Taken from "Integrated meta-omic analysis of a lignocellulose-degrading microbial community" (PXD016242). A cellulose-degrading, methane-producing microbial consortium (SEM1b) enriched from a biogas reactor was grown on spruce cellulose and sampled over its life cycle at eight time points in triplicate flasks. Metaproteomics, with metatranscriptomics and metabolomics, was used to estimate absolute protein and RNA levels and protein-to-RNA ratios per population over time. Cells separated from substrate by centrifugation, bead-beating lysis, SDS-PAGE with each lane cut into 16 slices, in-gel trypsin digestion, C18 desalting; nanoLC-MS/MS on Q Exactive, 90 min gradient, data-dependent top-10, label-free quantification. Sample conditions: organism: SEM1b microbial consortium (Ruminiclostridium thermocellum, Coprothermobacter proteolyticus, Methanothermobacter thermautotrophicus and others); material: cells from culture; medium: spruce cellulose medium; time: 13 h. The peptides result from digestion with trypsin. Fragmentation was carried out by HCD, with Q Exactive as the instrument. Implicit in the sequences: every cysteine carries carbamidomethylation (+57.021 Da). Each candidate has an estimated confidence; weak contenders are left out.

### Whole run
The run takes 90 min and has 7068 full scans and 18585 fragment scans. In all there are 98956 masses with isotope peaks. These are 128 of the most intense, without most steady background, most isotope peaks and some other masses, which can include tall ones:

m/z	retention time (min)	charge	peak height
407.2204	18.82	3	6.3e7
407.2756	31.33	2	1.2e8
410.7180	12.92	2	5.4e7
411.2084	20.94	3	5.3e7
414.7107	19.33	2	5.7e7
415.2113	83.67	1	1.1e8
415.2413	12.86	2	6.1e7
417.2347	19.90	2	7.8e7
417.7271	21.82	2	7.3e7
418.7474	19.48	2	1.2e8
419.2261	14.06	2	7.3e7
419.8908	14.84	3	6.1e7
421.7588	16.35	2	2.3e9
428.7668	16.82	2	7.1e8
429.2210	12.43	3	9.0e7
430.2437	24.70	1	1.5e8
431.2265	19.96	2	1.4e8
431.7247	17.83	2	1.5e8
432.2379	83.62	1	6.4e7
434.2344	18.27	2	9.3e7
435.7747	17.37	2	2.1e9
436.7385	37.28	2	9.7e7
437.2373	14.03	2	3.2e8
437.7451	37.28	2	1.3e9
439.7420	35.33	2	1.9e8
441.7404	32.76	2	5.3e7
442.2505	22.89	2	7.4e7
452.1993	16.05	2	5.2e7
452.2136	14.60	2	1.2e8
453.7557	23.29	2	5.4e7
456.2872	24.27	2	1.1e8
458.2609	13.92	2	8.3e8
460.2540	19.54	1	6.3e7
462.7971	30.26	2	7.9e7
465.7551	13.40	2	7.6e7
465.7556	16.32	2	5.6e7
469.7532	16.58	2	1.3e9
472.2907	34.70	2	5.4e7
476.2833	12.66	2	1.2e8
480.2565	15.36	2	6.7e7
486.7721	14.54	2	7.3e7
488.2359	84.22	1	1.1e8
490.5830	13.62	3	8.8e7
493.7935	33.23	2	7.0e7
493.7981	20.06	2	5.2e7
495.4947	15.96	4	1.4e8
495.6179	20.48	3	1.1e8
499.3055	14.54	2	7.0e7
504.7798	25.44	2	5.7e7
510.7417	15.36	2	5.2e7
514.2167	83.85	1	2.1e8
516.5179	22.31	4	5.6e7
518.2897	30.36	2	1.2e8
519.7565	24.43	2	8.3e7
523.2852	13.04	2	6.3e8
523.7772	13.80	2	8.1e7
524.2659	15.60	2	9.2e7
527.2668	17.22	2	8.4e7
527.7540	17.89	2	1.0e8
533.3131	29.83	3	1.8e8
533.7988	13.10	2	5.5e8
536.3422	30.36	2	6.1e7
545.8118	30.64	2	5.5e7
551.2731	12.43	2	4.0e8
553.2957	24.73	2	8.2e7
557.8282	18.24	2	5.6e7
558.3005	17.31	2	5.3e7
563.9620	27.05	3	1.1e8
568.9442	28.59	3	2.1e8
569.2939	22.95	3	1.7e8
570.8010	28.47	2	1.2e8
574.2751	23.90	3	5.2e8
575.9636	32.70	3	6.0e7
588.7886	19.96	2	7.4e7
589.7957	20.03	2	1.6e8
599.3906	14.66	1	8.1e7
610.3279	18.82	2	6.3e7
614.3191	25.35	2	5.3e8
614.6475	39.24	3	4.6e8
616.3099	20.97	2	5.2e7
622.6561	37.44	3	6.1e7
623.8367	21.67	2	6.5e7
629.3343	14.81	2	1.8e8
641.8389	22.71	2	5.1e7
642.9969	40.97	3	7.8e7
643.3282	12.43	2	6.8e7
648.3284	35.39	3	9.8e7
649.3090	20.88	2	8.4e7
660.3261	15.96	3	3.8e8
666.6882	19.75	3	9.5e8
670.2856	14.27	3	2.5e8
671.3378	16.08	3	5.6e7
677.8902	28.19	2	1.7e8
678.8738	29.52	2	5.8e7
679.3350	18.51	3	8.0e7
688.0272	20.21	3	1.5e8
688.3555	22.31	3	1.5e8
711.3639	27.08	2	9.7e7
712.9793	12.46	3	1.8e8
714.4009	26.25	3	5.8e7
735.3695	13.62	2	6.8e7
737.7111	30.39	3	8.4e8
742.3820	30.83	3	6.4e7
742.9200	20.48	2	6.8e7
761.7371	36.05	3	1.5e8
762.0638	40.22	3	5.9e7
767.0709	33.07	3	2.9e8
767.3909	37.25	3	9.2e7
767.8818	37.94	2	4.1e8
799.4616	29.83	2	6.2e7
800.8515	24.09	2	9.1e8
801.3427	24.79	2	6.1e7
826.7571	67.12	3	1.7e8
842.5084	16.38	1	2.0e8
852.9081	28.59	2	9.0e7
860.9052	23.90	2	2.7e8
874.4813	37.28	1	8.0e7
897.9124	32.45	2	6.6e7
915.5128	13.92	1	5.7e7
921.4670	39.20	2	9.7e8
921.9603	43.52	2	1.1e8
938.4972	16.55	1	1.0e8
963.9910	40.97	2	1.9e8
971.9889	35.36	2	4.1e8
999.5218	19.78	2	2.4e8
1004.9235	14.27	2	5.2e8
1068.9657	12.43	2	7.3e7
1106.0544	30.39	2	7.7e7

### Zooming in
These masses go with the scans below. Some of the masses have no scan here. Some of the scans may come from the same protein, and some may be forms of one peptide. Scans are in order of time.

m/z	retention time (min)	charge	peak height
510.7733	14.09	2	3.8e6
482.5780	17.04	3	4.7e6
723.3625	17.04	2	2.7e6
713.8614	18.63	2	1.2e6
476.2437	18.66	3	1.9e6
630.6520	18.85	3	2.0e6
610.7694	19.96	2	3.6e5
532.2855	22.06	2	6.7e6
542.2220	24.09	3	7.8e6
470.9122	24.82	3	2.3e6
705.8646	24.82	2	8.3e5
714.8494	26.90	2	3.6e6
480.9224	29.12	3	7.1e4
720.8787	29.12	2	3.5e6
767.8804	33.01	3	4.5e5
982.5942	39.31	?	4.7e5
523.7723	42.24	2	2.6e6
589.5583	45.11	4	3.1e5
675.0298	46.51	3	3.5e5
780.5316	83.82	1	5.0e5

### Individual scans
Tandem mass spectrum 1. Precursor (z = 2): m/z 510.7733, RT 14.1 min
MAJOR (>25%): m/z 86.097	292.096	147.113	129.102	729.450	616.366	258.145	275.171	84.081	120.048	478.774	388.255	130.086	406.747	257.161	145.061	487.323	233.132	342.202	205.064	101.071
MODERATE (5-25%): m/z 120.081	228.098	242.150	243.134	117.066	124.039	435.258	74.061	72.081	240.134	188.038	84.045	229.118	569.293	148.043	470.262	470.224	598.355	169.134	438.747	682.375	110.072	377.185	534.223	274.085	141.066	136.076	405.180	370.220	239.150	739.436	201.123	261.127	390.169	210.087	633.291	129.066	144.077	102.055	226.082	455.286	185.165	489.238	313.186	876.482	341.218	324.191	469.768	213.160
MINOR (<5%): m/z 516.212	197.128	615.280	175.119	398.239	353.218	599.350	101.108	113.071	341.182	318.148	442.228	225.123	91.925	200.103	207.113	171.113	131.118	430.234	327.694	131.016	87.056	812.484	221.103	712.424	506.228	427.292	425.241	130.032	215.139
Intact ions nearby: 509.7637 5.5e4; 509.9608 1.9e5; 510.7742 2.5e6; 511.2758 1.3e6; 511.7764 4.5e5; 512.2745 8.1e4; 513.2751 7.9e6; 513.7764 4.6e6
Leading candidate: SGM(ox)IEVIQK, probability 99%
Peaks accounted for:
72.081 → imm(V)
84.045 → imm(E-H2O)
84.081 → imm(K-NH3)
86.097 → imm(L/I)
101.071 → imm(Q)
101.108 → imm(K)
102.055 → imm(E)
117.066 → a2
129.102 → y1-H2O
130.086 → y1-NH3
145.061 → b2
147.113 → y1
185.165 → int(VI-CO)
201.123 → int(EV-CO)
205.064 → int(GM(ox))
213.160 → int(VI)
215.139 → int(IE-CO)
225.123 → int(IE-H2O)
228.098 → b3-CH4SO
229.118 → int(EV)
233.132 → int(M(ox)I-CO)
242.150 → int(IQ)
243.134 → int(IE)
257.161 → y2-H2O
258.145 → y2-NH3
261.127 → int(M(ox)I)
274.085 → b3-H2O
275.171 → y2
292.096 → b3
318.148 → int(GM(ox)I)
324.191 → int(IEV-H2O)
341.182 → b4-CH4SO
341.218 → int(VIQ)
342.202 → int(IEV)
377.185 → a4
388.255 → y3
390.169 → int(M(ox)IE)
405.180 → b4
406.747 → y7-CH4SO++
430.234 → y7-NH3++
438.747 → y7++
455.286 → int(IEVI)
470.224 → b5-CH4SO
470.262 → int(EVIQ)
478.774 → precursor-CH4SO++
487.323 → y4
489.238 → int(M(ox)IEV)
506.228 → a5
516.212 → b5-H2O
534.223 → b5
569.293 → b6-CH4SO
598.355 → y5-H2O
615.280 → b6-H2O
616.366 → y5
633.291 → b6
682.375 → b7-CH4SO
712.424 → y6-NH3
729.450 → y6
812.484 → y7-CH4SO
876.482 → y7

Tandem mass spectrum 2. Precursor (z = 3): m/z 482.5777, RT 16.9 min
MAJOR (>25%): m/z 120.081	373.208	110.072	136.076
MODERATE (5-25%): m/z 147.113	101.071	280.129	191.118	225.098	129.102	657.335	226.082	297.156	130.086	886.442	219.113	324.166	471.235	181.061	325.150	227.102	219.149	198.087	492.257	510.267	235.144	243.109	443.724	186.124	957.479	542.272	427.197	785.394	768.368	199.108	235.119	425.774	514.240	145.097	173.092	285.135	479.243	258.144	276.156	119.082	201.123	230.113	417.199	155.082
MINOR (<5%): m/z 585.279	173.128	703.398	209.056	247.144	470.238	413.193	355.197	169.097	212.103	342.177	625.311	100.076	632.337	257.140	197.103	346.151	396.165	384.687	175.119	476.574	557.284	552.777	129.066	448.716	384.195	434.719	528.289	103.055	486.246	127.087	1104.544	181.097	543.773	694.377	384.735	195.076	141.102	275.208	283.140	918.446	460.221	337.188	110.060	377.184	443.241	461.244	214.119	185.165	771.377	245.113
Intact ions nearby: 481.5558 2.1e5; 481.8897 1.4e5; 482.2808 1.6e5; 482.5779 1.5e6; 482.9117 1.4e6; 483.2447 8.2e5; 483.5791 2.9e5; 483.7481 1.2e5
Leading candidate: QNVFATQFHPEK, probability 99%
Peaks accounted for:
101.071 → a1
110.072 → imm(H)
120.081 → imm(F)
129.102 → y1-H2O
130.086 → y1-NH3
145.097 → int(AT-CO)
147.113 → y1
155.082 → int(AT-H2O)
173.092 → int(AT)
186.124 → int(NV-CO)
191.118 → int(FA-CO)
199.108 → int(PE-CO)
212.103 → int(TQ-H2O)
214.119 → int(NV)
219.113 → int(FA)
219.149 → int(VF-CO)
225.098 → b2-H2O
226.082 → b2-NH3
227.102 → int(PE)
230.113 → int(TQ)
235.119 → int(HP)
243.109 → b2
247.144 → int(VF)
257.140 → int(FH-CO)
258.144 → y2-H2O
276.156 → y2
285.135 → int(FH)
324.166 → b3-H2O
325.150 → b3-NH3
342.177 → b3
355.197 → y3-H2O
373.208 → y3
377.184 → int(TQF)
384.195 → y6-H2O++
384.687 → y6-NH3++
413.193 → int(QFH)
434.719 → y7-H2O++
443.724 → y7++
470.238 → y8-H2O++
471.235 → b4-H2O
476.574 → precursor-H2O+++
479.243 → y8++
492.257 → y4-H2O
510.267 → y4
514.240 → int(TQFH)
542.272 → b5-H2O
543.773 → y9-H2O++
552.777 → y9++
657.335 → y5
768.368 → y6-NH3
771.377 → b7-H2O
785.394 → y6
886.442 → y7
918.446 → b8-H2O
957.479 → y8
1104.544 → y9

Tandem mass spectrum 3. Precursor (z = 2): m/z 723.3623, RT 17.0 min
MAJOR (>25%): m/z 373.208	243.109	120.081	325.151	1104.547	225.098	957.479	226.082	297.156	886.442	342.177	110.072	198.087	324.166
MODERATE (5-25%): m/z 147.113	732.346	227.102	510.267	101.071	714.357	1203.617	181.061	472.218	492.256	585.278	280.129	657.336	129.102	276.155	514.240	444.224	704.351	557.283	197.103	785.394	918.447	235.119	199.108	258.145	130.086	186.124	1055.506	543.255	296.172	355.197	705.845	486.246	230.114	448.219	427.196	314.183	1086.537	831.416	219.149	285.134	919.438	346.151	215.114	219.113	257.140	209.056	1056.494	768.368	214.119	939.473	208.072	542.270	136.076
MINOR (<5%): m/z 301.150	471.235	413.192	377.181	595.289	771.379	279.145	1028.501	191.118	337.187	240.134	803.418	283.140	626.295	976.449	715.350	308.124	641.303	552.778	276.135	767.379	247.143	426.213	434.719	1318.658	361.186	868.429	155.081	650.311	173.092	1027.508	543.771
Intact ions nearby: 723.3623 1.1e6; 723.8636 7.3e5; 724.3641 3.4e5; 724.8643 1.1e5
The same neutral mass as scan 2, at another charge and at about the same time. Recurring here: that scan's y3, y4, y5, y6, y7, y8, y9 and y9++.
Leading candidate: QNVFATQFHPEK, probability 99%
Peaks accounted for:
101.071 → a1
110.072 → imm(H)
120.081 → imm(F)
129.102 → y1-H2O
130.086 → y1-NH3
147.113 → y1
155.081 → int(AT-H2O)
173.092 → int(AT)
186.124 → int(NV-CO)
191.118 → int(FA-CO)
199.108 → int(PE-CO)
214.119 → int(NV)
215.114 → a2
219.113 → int(FA)
219.149 → int(VF-CO)
225.098 → b2-H2O
226.082 → b2-NH3
227.102 → int(PE)
230.114 → int(TQ)
235.119 → int(HP)
243.109 → b2
247.143 → int(VF)
257.140 → int(FH-CO)
258.145 → y2-H2O
276.135 → int(QF)
276.155 → y2
283.140 → int(ATQ-H2O)
285.134 → int(FH)
301.150 → int(ATQ)
314.183 → a3
324.166 → b3-H2O
325.151 → b3-NH3
342.177 → b3
355.197 → y3-H2O
361.186 → int(NVF)
373.208 → y3
377.181 → int(TQF)
413.192 → int(QFH)
434.719 → y7-H2O++
448.219 → int(FATQ)
471.235 → b4-H2O
472.218 → b4-NH3
492.256 → y4-H2O
510.267 → y4
514.240 → int(TQFH)
542.270 → b5-H2O
543.255 → b5-NH3
543.771 → y9-H2O++
552.778 → y9++
641.303 → b11-H2O++
650.311 → b11++
657.336 → y5
714.357 → precursor-H2O++
767.379 → y6-H2O
768.368 → y6-NH3
771.379 → b7-H2O
785.394 → y6
868.429 → y7-H2O
886.442 → y7
918.447 → b8-H2O
919.438 → b8-NH3
939.473 → y8-H2O
957.479 → y8
1055.506 → b9-H2O
1056.494 → b9-NH3
1086.537 → y9-H2O
1104.547 → y9
1203.617 → y10

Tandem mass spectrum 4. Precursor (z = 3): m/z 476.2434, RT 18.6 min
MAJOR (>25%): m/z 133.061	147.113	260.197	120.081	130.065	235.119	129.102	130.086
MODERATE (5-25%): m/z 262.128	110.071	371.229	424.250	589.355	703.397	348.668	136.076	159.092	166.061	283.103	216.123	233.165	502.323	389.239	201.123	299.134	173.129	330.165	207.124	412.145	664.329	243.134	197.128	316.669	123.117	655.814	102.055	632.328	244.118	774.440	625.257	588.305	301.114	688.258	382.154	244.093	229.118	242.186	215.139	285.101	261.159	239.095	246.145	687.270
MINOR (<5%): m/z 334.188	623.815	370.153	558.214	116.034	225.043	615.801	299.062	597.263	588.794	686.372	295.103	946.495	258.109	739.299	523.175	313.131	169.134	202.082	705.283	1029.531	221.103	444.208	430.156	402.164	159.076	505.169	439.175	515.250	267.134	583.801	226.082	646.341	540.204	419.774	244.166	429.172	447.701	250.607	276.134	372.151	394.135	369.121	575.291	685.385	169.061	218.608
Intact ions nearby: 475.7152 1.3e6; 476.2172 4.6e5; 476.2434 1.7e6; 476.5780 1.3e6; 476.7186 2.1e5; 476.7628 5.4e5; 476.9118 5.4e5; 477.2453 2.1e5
Leading candidate: VPHM(ox)GWNSLELK, probability 99%
Peaks accounted for:
102.055 → imm(E)
110.071 → imm(H)
129.102 → y1-H2O
130.086 → y1-NH3
147.113 → y1
159.092 → imm(W)
169.134 → a2
197.128 → b2
242.186 → y2-H2O
260.197 → y2
330.165 → int(SLE)
334.188 → b3
371.229 → y3-H2O
382.154 → int(PHM(ox))
389.239 → y3
439.175 → int(PHM(ox)G)
444.208 → int(NSLE)
502.323 → y4
583.801 → y10-CH4SO++
589.355 → y5
615.801 → y10++
625.257 → int(PHM(ox)GW)
632.328 → y11-CH4SO++
655.814 → y11-NH3++
664.329 → y11++
685.385 → y6-H2O
686.372 → y6-NH3
703.397 → y6
739.299 → int(PHM(ox)GWN)
946.495 → y8
1029.531 → y9-CH4SO

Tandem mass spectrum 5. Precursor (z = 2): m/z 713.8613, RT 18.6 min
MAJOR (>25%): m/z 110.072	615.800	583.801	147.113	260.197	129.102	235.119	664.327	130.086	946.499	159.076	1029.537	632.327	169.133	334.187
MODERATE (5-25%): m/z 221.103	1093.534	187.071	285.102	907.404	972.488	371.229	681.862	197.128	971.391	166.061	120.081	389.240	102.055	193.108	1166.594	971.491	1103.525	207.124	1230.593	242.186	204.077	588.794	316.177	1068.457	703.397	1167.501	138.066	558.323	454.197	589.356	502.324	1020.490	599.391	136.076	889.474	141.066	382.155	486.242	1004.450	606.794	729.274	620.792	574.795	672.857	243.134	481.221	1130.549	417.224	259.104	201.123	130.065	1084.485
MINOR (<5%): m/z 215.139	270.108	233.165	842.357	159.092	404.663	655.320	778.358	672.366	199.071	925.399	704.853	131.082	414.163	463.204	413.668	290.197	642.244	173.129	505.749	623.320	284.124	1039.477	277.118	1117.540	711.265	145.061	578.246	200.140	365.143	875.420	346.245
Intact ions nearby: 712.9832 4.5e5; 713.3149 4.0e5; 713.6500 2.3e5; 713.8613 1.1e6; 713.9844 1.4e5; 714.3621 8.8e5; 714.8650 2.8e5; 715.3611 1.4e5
Same neutral mass as scan 4, in a different charge state and at about the same time. Shared peaks include scan 4's y2, y3, y4, y5, y6, y8, y10++ and y11++.
Leading candidate: VPHM(ox)GWNSLELK, probability 99%
Peaks accounted for:
102.055 → imm(E)
110.072 → imm(H)
129.102 → y1-H2O
130.086 → y1-NH3
147.113 → y1
159.092 → imm(W)
169.133 → a2
173.129 → int(SL-CO)
197.128 → b2
201.123 → int(SL)
207.124 → int(PH-CO)
215.139 → int(LE-CO)
235.119 → int(PH)
242.186 → y2-H2O
243.134 → int(LE)
260.197 → y2
285.102 → int(HM(ox))
316.177 → b3-H2O
334.187 → b3
371.229 → y3-H2O
382.155 → int(PHM(ox))
389.240 → y3
417.224 → b4-CH4SO
454.197 → b8-H2O++
463.204 → b8++
481.221 → b4
502.324 → y4
583.801 → y10-CH4SO++
589.356 → y5
606.794 → y10-H2O++
615.800 → y10++
632.327 → y11-CH4SO++
655.320 → y11-H2O++
664.327 → y11++
681.862 → precursor-CH4SO++
703.397 → y6
704.853 → precursor-H2O++
889.474 → y7
925.399 → b8
946.499 → y8
1029.537 → y9-CH4SO
1093.534 → y9
1103.525 → b10-CH4SO
1166.594 → y10-CH4SO
1230.593 → y10

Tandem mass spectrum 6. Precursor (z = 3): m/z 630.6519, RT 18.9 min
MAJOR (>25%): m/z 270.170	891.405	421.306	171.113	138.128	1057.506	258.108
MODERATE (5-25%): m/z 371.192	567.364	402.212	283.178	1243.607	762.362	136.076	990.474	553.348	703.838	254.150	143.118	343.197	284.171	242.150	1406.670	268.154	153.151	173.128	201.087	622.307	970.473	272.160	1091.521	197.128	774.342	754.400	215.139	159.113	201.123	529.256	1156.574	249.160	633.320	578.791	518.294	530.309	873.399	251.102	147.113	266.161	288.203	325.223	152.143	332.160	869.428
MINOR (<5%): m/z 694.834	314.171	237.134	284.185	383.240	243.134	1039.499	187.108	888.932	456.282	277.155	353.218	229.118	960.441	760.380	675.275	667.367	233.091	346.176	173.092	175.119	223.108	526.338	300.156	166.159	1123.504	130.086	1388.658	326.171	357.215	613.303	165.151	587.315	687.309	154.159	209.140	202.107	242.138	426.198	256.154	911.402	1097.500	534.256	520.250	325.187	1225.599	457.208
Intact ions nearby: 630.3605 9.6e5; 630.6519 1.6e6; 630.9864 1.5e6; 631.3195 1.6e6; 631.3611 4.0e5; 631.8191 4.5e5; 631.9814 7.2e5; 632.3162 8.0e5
Leading candidate: LGAEIYSVSTDSHFVHK, probability 75%
Peaks accounted for:
130.086 → y1-NH3
136.076 → imm(Y)
143.118 → a2
147.113 → y1
171.113 → b2
242.150 → b3
258.108 → int(GAE)
266.161 → y2-H2O
284.171 → y2
314.171 → int(AEI)
343.197 → a4
371.192 → b4
383.240 → y3
520.250 → y9-H2O++
529.256 → y9++
530.309 → y4
578.791 → y10++
613.303 → y11-H2O++
622.307 → y11++
667.367 → y5
694.834 → y12-H2O++
703.838 → y12++
754.400 → y6
760.380 → y13++
869.428 → y7
888.932 → y16++
970.473 → y8
1039.499 → y9-H2O
1057.506 → y9
1156.574 → y10
1225.599 → y11-H2O
1243.607 → y11
1388.658 → y12-H2O
1406.670 → y12

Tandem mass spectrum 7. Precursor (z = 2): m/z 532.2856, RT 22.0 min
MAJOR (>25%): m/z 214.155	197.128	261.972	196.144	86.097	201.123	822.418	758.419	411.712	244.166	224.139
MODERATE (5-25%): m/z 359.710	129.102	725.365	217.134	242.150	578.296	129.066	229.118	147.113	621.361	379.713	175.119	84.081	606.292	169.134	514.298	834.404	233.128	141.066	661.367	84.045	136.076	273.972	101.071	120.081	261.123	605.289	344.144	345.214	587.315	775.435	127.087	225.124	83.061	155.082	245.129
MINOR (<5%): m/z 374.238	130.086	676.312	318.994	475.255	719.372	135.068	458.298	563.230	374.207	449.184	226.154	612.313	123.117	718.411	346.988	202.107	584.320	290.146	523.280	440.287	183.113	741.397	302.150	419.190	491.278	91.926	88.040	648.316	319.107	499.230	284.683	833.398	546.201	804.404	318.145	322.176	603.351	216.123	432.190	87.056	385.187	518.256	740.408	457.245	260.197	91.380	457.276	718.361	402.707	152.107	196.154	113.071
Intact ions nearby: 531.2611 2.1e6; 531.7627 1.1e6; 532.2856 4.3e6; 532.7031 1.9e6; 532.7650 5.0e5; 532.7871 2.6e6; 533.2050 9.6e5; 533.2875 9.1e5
Leading candidate: QLPFGM(ox)NLK, probability 99%
Peaks accounted for:
84.045 → imm(Q-NH3)
84.081 → imm(K-NH3)
86.097 → imm(L/I)
87.056 → imm(N)
101.071 → a1
120.081 → imm(F)
129.102 → y1-H2O
130.086 → y1-NH3
147.113 → y1
214.155 → a2
224.139 → b2-H2O
225.124 → b2-NH3
242.150 → b2
260.197 → y2
302.150 → int(PFG)
319.107 → int(GM(ox)N)
322.176 → b3-NH3
374.238 → y3
379.713 → y7-CH4SO++
411.712 → y7++
432.190 → int(GM(ox)NL)
449.184 → int(PFGM(ox))
457.276 → y4-CH4SO
514.298 → y5-CH4SO
523.280 → precursor-H2O++
563.230 → int(PFGM(ox)N)
578.296 → y5
661.367 → y6-CH4SO
676.312 → int(PFGM(ox)NL)
725.365 → y6
758.419 → y7-CH4SO
822.418 → y7
Likely also present: DLDISVEDR [z=2] - y1 175.119, b2 229.118, y2 290.146, b3 344.144, y3 419.190, y4 518.256, y5 605.289, y7 833.398

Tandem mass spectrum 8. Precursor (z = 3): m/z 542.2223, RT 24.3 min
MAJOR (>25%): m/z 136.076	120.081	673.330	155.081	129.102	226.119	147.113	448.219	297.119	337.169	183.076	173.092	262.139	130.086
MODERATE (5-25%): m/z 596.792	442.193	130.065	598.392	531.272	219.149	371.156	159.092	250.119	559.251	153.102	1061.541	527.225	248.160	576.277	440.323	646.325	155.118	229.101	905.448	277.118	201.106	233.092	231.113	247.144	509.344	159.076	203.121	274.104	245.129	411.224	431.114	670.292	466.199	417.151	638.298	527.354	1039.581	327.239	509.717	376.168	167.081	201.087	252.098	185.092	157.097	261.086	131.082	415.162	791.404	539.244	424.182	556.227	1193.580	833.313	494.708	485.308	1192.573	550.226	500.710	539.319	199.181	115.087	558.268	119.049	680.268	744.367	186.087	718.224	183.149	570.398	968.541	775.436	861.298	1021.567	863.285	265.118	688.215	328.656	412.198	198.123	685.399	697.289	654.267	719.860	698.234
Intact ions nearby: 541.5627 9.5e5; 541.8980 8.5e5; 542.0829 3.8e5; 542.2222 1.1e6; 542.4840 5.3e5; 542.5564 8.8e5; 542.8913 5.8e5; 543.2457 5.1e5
Leading candidate: unidentified

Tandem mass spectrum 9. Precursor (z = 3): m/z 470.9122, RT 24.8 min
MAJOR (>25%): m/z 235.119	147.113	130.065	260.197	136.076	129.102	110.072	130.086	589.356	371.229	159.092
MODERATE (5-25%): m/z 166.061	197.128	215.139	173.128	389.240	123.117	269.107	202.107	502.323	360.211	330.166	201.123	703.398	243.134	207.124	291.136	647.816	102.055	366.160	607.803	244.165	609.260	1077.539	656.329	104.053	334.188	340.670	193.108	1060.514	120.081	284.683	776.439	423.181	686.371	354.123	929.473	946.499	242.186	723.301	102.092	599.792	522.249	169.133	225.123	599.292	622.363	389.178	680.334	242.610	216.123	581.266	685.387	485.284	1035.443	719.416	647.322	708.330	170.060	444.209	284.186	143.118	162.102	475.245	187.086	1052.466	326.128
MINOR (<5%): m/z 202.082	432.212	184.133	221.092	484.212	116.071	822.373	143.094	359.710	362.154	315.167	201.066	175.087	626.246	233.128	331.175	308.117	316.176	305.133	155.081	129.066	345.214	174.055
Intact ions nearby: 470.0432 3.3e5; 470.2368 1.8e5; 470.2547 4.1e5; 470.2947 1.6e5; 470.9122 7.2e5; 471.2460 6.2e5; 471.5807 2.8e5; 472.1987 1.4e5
Compared with scan 5, the neutral mass is about 15.99 Da lighter. The peaks in common include that scan's b3, y1, y2, y3, y4, y5, y6 and y8. Moved by the same mass, divided by the ion's charge: that scan's y9 to 1077.539, y10++ to 607.803, y11++ to 656.329.
Leading candidate: VPHMGWNSLELK, probability 99%
Peaks accounted for:
102.055 → imm(E)
104.053 → imm(M)
110.072 → imm(H)
129.102 → y1-H2O
130.086 → y1-NH3
147.113 → y1
159.092 → imm(W)
169.133 → a2
197.128 → b2
242.186 → y2-H2O
260.197 → y2
315.167 → int(NSL)
316.176 → b3-H2O
326.128 → int(HMG)
330.166 → int(SLE)
334.188 → b3
366.160 → int(PHM)
371.229 → y3-H2O
389.240 → y3
423.181 → int(PHMG)
444.209 → int(NSLE)
502.323 → y4
522.249 → b5
589.356 → y5
599.292 → y10-NH3++
599.792 → y10-NH3++ 13C
607.803 → y10++
609.260 → int(PHMGW)
647.322 → y11-H2O++
647.816 → y11-NH3++
656.329 → y11++
680.334 → a6
685.387 → y6-H2O
686.371 → y6-NH3
703.398 → y6
708.330 → b6
723.301 → int(PHMGWN)
822.373 → b7
929.473 → y8-NH3
946.499 → y8
1060.514 → y9-NH3
1077.539 → y9

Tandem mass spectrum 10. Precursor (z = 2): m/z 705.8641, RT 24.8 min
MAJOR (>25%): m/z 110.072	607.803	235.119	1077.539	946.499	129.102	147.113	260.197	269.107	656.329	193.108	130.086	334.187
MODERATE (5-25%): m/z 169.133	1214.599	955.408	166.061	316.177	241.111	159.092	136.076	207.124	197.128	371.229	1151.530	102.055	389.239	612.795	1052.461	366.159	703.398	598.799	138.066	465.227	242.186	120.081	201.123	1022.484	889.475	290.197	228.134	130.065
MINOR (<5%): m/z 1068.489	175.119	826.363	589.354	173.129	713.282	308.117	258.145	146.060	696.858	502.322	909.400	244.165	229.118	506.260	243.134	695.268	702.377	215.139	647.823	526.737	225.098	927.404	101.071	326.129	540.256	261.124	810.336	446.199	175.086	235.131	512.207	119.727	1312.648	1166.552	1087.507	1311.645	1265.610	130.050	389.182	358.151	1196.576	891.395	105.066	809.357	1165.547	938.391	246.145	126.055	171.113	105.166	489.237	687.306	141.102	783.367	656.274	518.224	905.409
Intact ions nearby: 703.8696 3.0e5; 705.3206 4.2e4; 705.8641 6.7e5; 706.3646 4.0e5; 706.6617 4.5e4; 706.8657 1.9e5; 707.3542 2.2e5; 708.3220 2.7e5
The same neutral mass as scan 9, at another charge and at about the same time. Shared peaks include scan 9's y3, y4, y5, y6, y8, y9, y10++ and y11++.
Leading candidate: VPHMGWNSLELK, probability 99%
Peaks accounted for:
102.055 → imm(E)
110.072 → imm(H)
129.102 → y1-H2O
130.086 → y1-NH3
147.113 → y1
159.092 → imm(W)
169.133 → a2
173.129 → int(SL-CO)
197.128 → b2
201.123 → int(SL)
207.124 → int(PH-CO)
215.139 → int(LE-CO)
235.119 → int(PH)
241.111 → int(HM-CO)
242.186 → y2-H2O
243.134 → int(LE)
260.197 → y2
269.107 → int(HM)
316.177 → b3-H2O
326.129 → int(HMG)
334.187 → b3
358.151 → int(GWN)
366.159 → int(PHM)
371.229 → y3-H2O
389.239 → y3
446.199 → b8-H2O++
465.227 → b4
502.322 → y4
512.207 → int(HMGW)
589.354 → y5
598.799 → y10-H2O++
607.803 → y10++
656.329 → y11++
696.858 → precursor-H2O++
703.398 → y6
889.475 → y7
891.395 → b8-H2O
909.400 → b8
946.499 → y8
1022.484 → b9
1077.539 → y9
1151.530 → b10
1214.599 → y10
1311.645 → y11
1312.648 → y11 13C

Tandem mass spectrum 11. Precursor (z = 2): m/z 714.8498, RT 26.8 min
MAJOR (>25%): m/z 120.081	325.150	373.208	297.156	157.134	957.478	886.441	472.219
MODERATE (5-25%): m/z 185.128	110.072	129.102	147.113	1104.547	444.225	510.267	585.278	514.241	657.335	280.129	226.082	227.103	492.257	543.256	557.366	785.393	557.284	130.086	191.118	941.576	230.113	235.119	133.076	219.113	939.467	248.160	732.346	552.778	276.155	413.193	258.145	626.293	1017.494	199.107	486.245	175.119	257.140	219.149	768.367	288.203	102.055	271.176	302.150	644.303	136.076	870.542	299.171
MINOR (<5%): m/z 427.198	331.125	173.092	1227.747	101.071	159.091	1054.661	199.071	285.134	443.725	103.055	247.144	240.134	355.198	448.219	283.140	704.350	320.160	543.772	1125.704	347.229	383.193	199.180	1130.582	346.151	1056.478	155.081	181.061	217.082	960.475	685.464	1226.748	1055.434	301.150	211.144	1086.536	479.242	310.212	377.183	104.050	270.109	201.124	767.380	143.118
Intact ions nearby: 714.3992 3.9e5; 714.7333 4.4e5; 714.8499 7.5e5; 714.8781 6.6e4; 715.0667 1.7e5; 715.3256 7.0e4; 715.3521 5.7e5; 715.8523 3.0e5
Against scan 3, this peptide measures about 17.03 Da lighter. The peaks in common include that scan's y3, y4, y5, y6, y7, y8, y9 and y9++. Moved by the same mass: scan 3's b2 to 226.082, b3 to 325.150.
Leading candidate: (pyro)-QNVFATQFHPEK, probability 99%
Peaks accounted for:
101.071 → imm(Q)
102.055 → imm(E)
110.072 → imm(H)
120.081 → imm(F)
129.102 → y1-H2O
130.086 → y1-NH3
147.113 → y1
155.081 → int(AT-H2O)
173.092 → int(AT)
191.118 → int(FA-CO)
199.107 → int(PE-CO)
219.113 → int(FA)
219.149 → int(VF-CO)
226.082 → b2
227.103 → int(PE)
230.113 → int(TQ)
235.119 → int(HP)
247.144 → int(VF)
257.140 → int(FH-CO)
258.145 → y2-H2O
276.155 → y2
283.140 → int(ATQ-H2O)
285.134 → int(FH)
297.156 → a3
301.150 → int(ATQ)
302.150 → int(FAT-H2O)
320.160 → int(FAT)
325.150 → b3
355.198 → y3-H2O
373.208 → y3
377.183 → int(TQF)
413.193 → int(QFH)
443.725 → y7++
444.225 → a4
448.219 → int(FATQ)
472.219 → b4
479.242 → y8++
492.257 → y4-H2O
510.267 → y4
514.241 → int(TQFH)
543.256 → b5
543.772 → y9-H2O++
552.778 → y9++
626.293 → b6-H2O
644.303 → b6
657.335 → y5
767.380 → y6-H2O
768.367 → y6-NH3
785.393 → y6
886.441 → y7
939.467 → y8-H2O
957.478 → y8
1086.536 → y9-H2O
1104.547 → y9

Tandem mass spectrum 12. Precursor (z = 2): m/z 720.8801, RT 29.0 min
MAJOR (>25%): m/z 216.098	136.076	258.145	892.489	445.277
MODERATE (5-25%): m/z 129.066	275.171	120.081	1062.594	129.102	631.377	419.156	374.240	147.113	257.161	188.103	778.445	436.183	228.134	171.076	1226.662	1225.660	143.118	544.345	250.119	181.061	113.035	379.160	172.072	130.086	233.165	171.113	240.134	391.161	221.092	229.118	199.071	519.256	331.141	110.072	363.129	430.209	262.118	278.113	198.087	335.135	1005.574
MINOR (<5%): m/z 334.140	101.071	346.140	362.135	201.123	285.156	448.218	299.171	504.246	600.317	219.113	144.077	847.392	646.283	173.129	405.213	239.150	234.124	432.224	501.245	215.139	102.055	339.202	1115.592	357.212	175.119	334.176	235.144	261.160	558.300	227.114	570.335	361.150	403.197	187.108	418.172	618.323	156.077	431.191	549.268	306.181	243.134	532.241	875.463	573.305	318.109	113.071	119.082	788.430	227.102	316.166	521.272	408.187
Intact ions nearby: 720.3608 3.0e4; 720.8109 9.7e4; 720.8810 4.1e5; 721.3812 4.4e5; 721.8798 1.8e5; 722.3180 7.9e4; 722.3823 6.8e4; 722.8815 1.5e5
Leading candidate: TNYGINFSVAVQK, probability 99%
Peaks accounted for:
101.071 → imm(Q)
120.081 → imm(F)
129.102 → y1-H2O
130.086 → y1-NH3
136.076 → imm(Y)
143.118 → int(GI-CO)
147.113 → y1
171.113 → int(GI)
187.108 → int(SV)
188.103 → a2
198.087 → b2-H2O
199.071 → b2-NH3
216.098 → b2
221.092 → int(YG)
228.134 → int(IN)
234.124 → int(NF-CO)
250.119 → int(NY-CO)
257.161 → y2-H2O
258.145 → y2-NH3
262.118 → int(NF)
275.171 → y2
278.113 → int(NY)
285.156 → int(GIN)
299.171 → int(AVQ)
334.176 → int(YGI)
335.135 → int(NYG)
357.212 → y3-NH3
361.150 → b3-H2O
362.135 → b3-NH3
374.240 → y3
379.160 → b3
405.213 → int(FSVA)
408.187 → a4
418.172 → b4-H2O
419.156 → b4-NH3
432.224 → int(GINF)
436.183 → b4
445.277 → y4
448.218 → int(NYGI)
521.272 → a5
532.241 → b5-NH3
544.345 → y5
549.268 → b5
631.377 → y6
646.283 → b6-NH3
778.445 → y7
875.463 → y8-NH3
892.489 → y8
1005.574 → y9
1062.594 → y10
1225.660 → y11
1226.662 → y11 13C

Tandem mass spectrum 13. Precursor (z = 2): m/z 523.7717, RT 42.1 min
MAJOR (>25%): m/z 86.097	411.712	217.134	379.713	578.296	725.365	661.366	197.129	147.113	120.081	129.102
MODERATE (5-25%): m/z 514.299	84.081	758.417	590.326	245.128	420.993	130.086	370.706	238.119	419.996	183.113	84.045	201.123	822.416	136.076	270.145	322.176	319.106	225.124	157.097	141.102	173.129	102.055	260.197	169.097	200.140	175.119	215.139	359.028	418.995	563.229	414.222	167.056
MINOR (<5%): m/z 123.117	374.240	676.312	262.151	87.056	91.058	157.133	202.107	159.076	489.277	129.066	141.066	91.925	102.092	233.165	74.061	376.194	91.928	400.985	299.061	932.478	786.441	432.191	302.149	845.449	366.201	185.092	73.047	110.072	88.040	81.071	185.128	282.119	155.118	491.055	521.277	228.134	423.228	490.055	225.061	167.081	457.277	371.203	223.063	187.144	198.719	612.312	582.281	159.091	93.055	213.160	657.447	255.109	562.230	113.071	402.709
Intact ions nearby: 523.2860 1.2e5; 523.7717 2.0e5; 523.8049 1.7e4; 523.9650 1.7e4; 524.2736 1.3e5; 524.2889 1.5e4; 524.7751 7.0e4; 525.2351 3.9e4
Compared with scan 7, the neutral mass is about 17.03 Da lighter. Recurring here: scan 7's y1, y2, y3, y5, y6, y7 and y7++. Shifted by that mass: that scan's b2 to 225.124.
Leading candidate: (pyro)-QLPFGM(ox)NLK, probability 99%
Peaks accounted for:
84.045 → a1
84.081 → imm(K-NH3)
86.097 → imm(L/I)
87.056 → imm(N)
120.081 → imm(F)
129.102 → y1-H2O
130.086 → y1-NH3
147.113 → y1
197.129 → a2
200.140 → int(NL-CO)
217.134 → int(PF-CO)
225.124 → b2
228.134 → int(NL)
245.128 → int(PF)
260.197 → y2
302.149 → int(PFG)
319.106 → int(GM(ox)N)
322.176 → b3
374.240 → y3
379.713 → y7-CH4SO++
411.712 → y7++
432.191 → int(GM(ox)NL)
457.277 → y4-CH4SO
514.299 → y5-CH4SO
521.277 → y4
563.229 → int(PFGM(ox)N)
578.296 → y5
676.312 → int(PFGM(ox)NL)
725.365 → y6
822.416 → y7
Likely also present: LSSPATLNSR [z=2] - y1 175.119, b2 201.123, y2 262.151, y3 376.194, y4 489.277, y5 590.326, y6 661.366, y7 758.417, y8 845.449, y9 932.478

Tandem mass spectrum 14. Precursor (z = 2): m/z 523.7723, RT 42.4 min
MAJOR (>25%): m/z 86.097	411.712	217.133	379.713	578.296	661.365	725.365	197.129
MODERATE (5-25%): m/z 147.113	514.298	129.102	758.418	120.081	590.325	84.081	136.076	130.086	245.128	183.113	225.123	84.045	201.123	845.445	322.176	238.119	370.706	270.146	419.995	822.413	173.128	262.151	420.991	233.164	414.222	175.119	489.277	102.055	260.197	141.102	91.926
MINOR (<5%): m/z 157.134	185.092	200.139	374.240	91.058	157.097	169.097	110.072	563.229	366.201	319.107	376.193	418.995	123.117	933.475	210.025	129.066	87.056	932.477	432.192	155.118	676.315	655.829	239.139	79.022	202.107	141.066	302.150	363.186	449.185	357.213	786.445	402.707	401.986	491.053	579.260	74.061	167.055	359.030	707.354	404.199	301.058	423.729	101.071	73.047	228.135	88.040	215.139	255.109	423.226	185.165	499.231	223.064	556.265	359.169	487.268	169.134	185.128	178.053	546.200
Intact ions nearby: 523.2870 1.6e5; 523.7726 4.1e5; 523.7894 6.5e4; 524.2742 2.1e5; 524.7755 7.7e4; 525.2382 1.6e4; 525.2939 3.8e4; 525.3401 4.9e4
Same precursor as scan 13 and at about the same time. Recurring here: scan 13's b3, y1, y2, y3, y5, y6, y7 and y7++.
Leading candidate: (pyro)-QLPFGM(ox)NLK, probability 99%
Peaks accounted for:
84.045 → a1
84.081 → imm(K-NH3)
86.097 → imm(L/I)
87.056 → imm(N)
101.071 → imm(Q)
120.081 → imm(F)
129.102 → y1-H2O
130.086 → y1-NH3
147.113 → y1
197.129 → a2
200.139 → int(NL-CO)
217.133 → int(PF-CO)
225.123 → b2
228.135 → int(NL)
245.128 → int(PF)
260.197 → y2
302.150 → int(PFG)
319.107 → int(GM(ox)N)
322.176 → b3
357.213 → y3-NH3
363.186 → y6++
374.240 → y3
379.713 → y7-CH4SO++
411.712 → y7++
432.192 → int(GM(ox)NL)
449.185 → int(PFGM(ox))
514.298 → y5-CH4SO
563.229 → int(PFGM(ox)N)
578.296 → y5
676.315 → int(PFGM(ox)NL)
725.365 → y6
822.413 → y7
Likely also present: LSSPATLNSR [z=2] - y1 175.119, b2 201.123, y2 262.151, y3 376.193, y4 489.277, y5 590.325, y6 661.365, y7 758.418, y8 845.445, y9 932.477

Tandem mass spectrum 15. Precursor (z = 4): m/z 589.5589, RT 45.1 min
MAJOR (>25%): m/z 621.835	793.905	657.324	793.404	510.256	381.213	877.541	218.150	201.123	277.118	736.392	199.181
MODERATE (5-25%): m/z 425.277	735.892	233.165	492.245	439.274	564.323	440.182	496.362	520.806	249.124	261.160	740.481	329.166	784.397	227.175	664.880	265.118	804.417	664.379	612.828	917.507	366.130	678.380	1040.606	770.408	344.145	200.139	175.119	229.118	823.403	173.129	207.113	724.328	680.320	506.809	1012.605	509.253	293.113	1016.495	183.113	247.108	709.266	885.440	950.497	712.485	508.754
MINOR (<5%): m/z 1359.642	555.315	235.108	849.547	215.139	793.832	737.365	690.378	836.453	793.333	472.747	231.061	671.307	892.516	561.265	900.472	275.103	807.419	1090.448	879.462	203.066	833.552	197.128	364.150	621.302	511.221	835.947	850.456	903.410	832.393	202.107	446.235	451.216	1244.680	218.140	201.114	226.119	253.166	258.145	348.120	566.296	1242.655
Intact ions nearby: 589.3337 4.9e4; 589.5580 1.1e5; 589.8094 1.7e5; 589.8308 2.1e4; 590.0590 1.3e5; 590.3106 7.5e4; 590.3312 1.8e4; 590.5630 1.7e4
Leading candidate: unidentified

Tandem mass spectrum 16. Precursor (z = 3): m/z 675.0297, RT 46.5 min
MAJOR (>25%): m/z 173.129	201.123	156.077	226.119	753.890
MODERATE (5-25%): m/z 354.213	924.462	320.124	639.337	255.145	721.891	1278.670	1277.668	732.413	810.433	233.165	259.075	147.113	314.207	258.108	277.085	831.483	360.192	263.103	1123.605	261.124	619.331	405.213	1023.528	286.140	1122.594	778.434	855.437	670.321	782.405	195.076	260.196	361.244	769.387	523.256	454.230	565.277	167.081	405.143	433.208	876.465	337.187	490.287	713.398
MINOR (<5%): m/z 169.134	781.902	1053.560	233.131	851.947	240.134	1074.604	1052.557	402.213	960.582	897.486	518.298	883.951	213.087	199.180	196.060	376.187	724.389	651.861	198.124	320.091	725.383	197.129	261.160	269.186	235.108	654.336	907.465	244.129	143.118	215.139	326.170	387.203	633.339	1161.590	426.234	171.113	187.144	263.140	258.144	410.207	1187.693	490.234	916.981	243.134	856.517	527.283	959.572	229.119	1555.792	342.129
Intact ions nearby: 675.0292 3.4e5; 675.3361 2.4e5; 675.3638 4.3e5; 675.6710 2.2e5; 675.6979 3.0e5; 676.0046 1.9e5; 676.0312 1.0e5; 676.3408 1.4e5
Leading candidate: SLLFDGLPQKPYVYFVH, probability 99%
Peaks accounted for:
156.077 → y1
173.129 → a2
201.123 → b2
255.145 → y2
286.140 → int(DGL)
314.207 → b3
320.124 → int(FDG)
354.213 → int(PQK)
360.192 → int(PYV)
376.187 → int(LFD)
402.213 → y3
410.207 → int(VYF)
433.208 → int(LFDG)
523.256 → int(PYVY)
565.277 → y4
639.337 → y10++
670.321 → int(PYVYF)
713.398 → int(PQKPYV)
724.389 → y12++
769.387 → int(PYVYFV)
781.902 → y13++
782.405 → y13++ 13C
855.437 → y14++
924.462 → y7
1052.557 → y8
1053.560 → y8 13C
1277.668 → y10
1278.670 → y10 13C

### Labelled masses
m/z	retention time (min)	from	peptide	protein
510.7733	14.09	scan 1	SGM(ox)IEVIQK	hisH
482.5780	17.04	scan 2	QNVFATQFHPEK	hisH
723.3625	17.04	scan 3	QNVFATQFHPEK	hisH
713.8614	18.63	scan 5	VPHM(ox)GWNSLELK	hisH
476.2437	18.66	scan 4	VPHM(ox)GWNSLELK	hisH
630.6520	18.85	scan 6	LGAEIYSVSTDSHFVHK (uncertain)	-
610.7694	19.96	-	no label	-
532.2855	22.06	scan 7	QLPFGM(ox)NLK	hisH
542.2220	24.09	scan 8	no label	-
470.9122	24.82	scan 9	VPHMGWNSLELK	hisH
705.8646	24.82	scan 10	VPHMGWNSLELK	hisH
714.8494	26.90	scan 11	(pyro)-QNVFATQFHPEK	hisH
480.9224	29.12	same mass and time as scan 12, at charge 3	TNYGINFSVAVQK	hisH
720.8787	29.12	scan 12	TNYGINFSVAVQK	hisH
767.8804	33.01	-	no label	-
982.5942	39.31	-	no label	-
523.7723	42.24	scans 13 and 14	(pyro)-QLPFGM(ox)NLK	hisH
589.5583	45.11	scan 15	no label	-
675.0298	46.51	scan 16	SLLFDGLPQKPYVYFVH	hisH
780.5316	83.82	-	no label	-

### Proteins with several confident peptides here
- Scans 1, 2, 3, 4, 5, 7, 9, 10, 11, 12, 13, 14 and 16: 6 peptides of Imidazole glycerol phosphate synthase subunit HisH (hisH, A3DJF5, Acetivibrio thermocellus). These scans cover residues 59-67, 108-128, 131-147 and 163-187 of its 204 residues.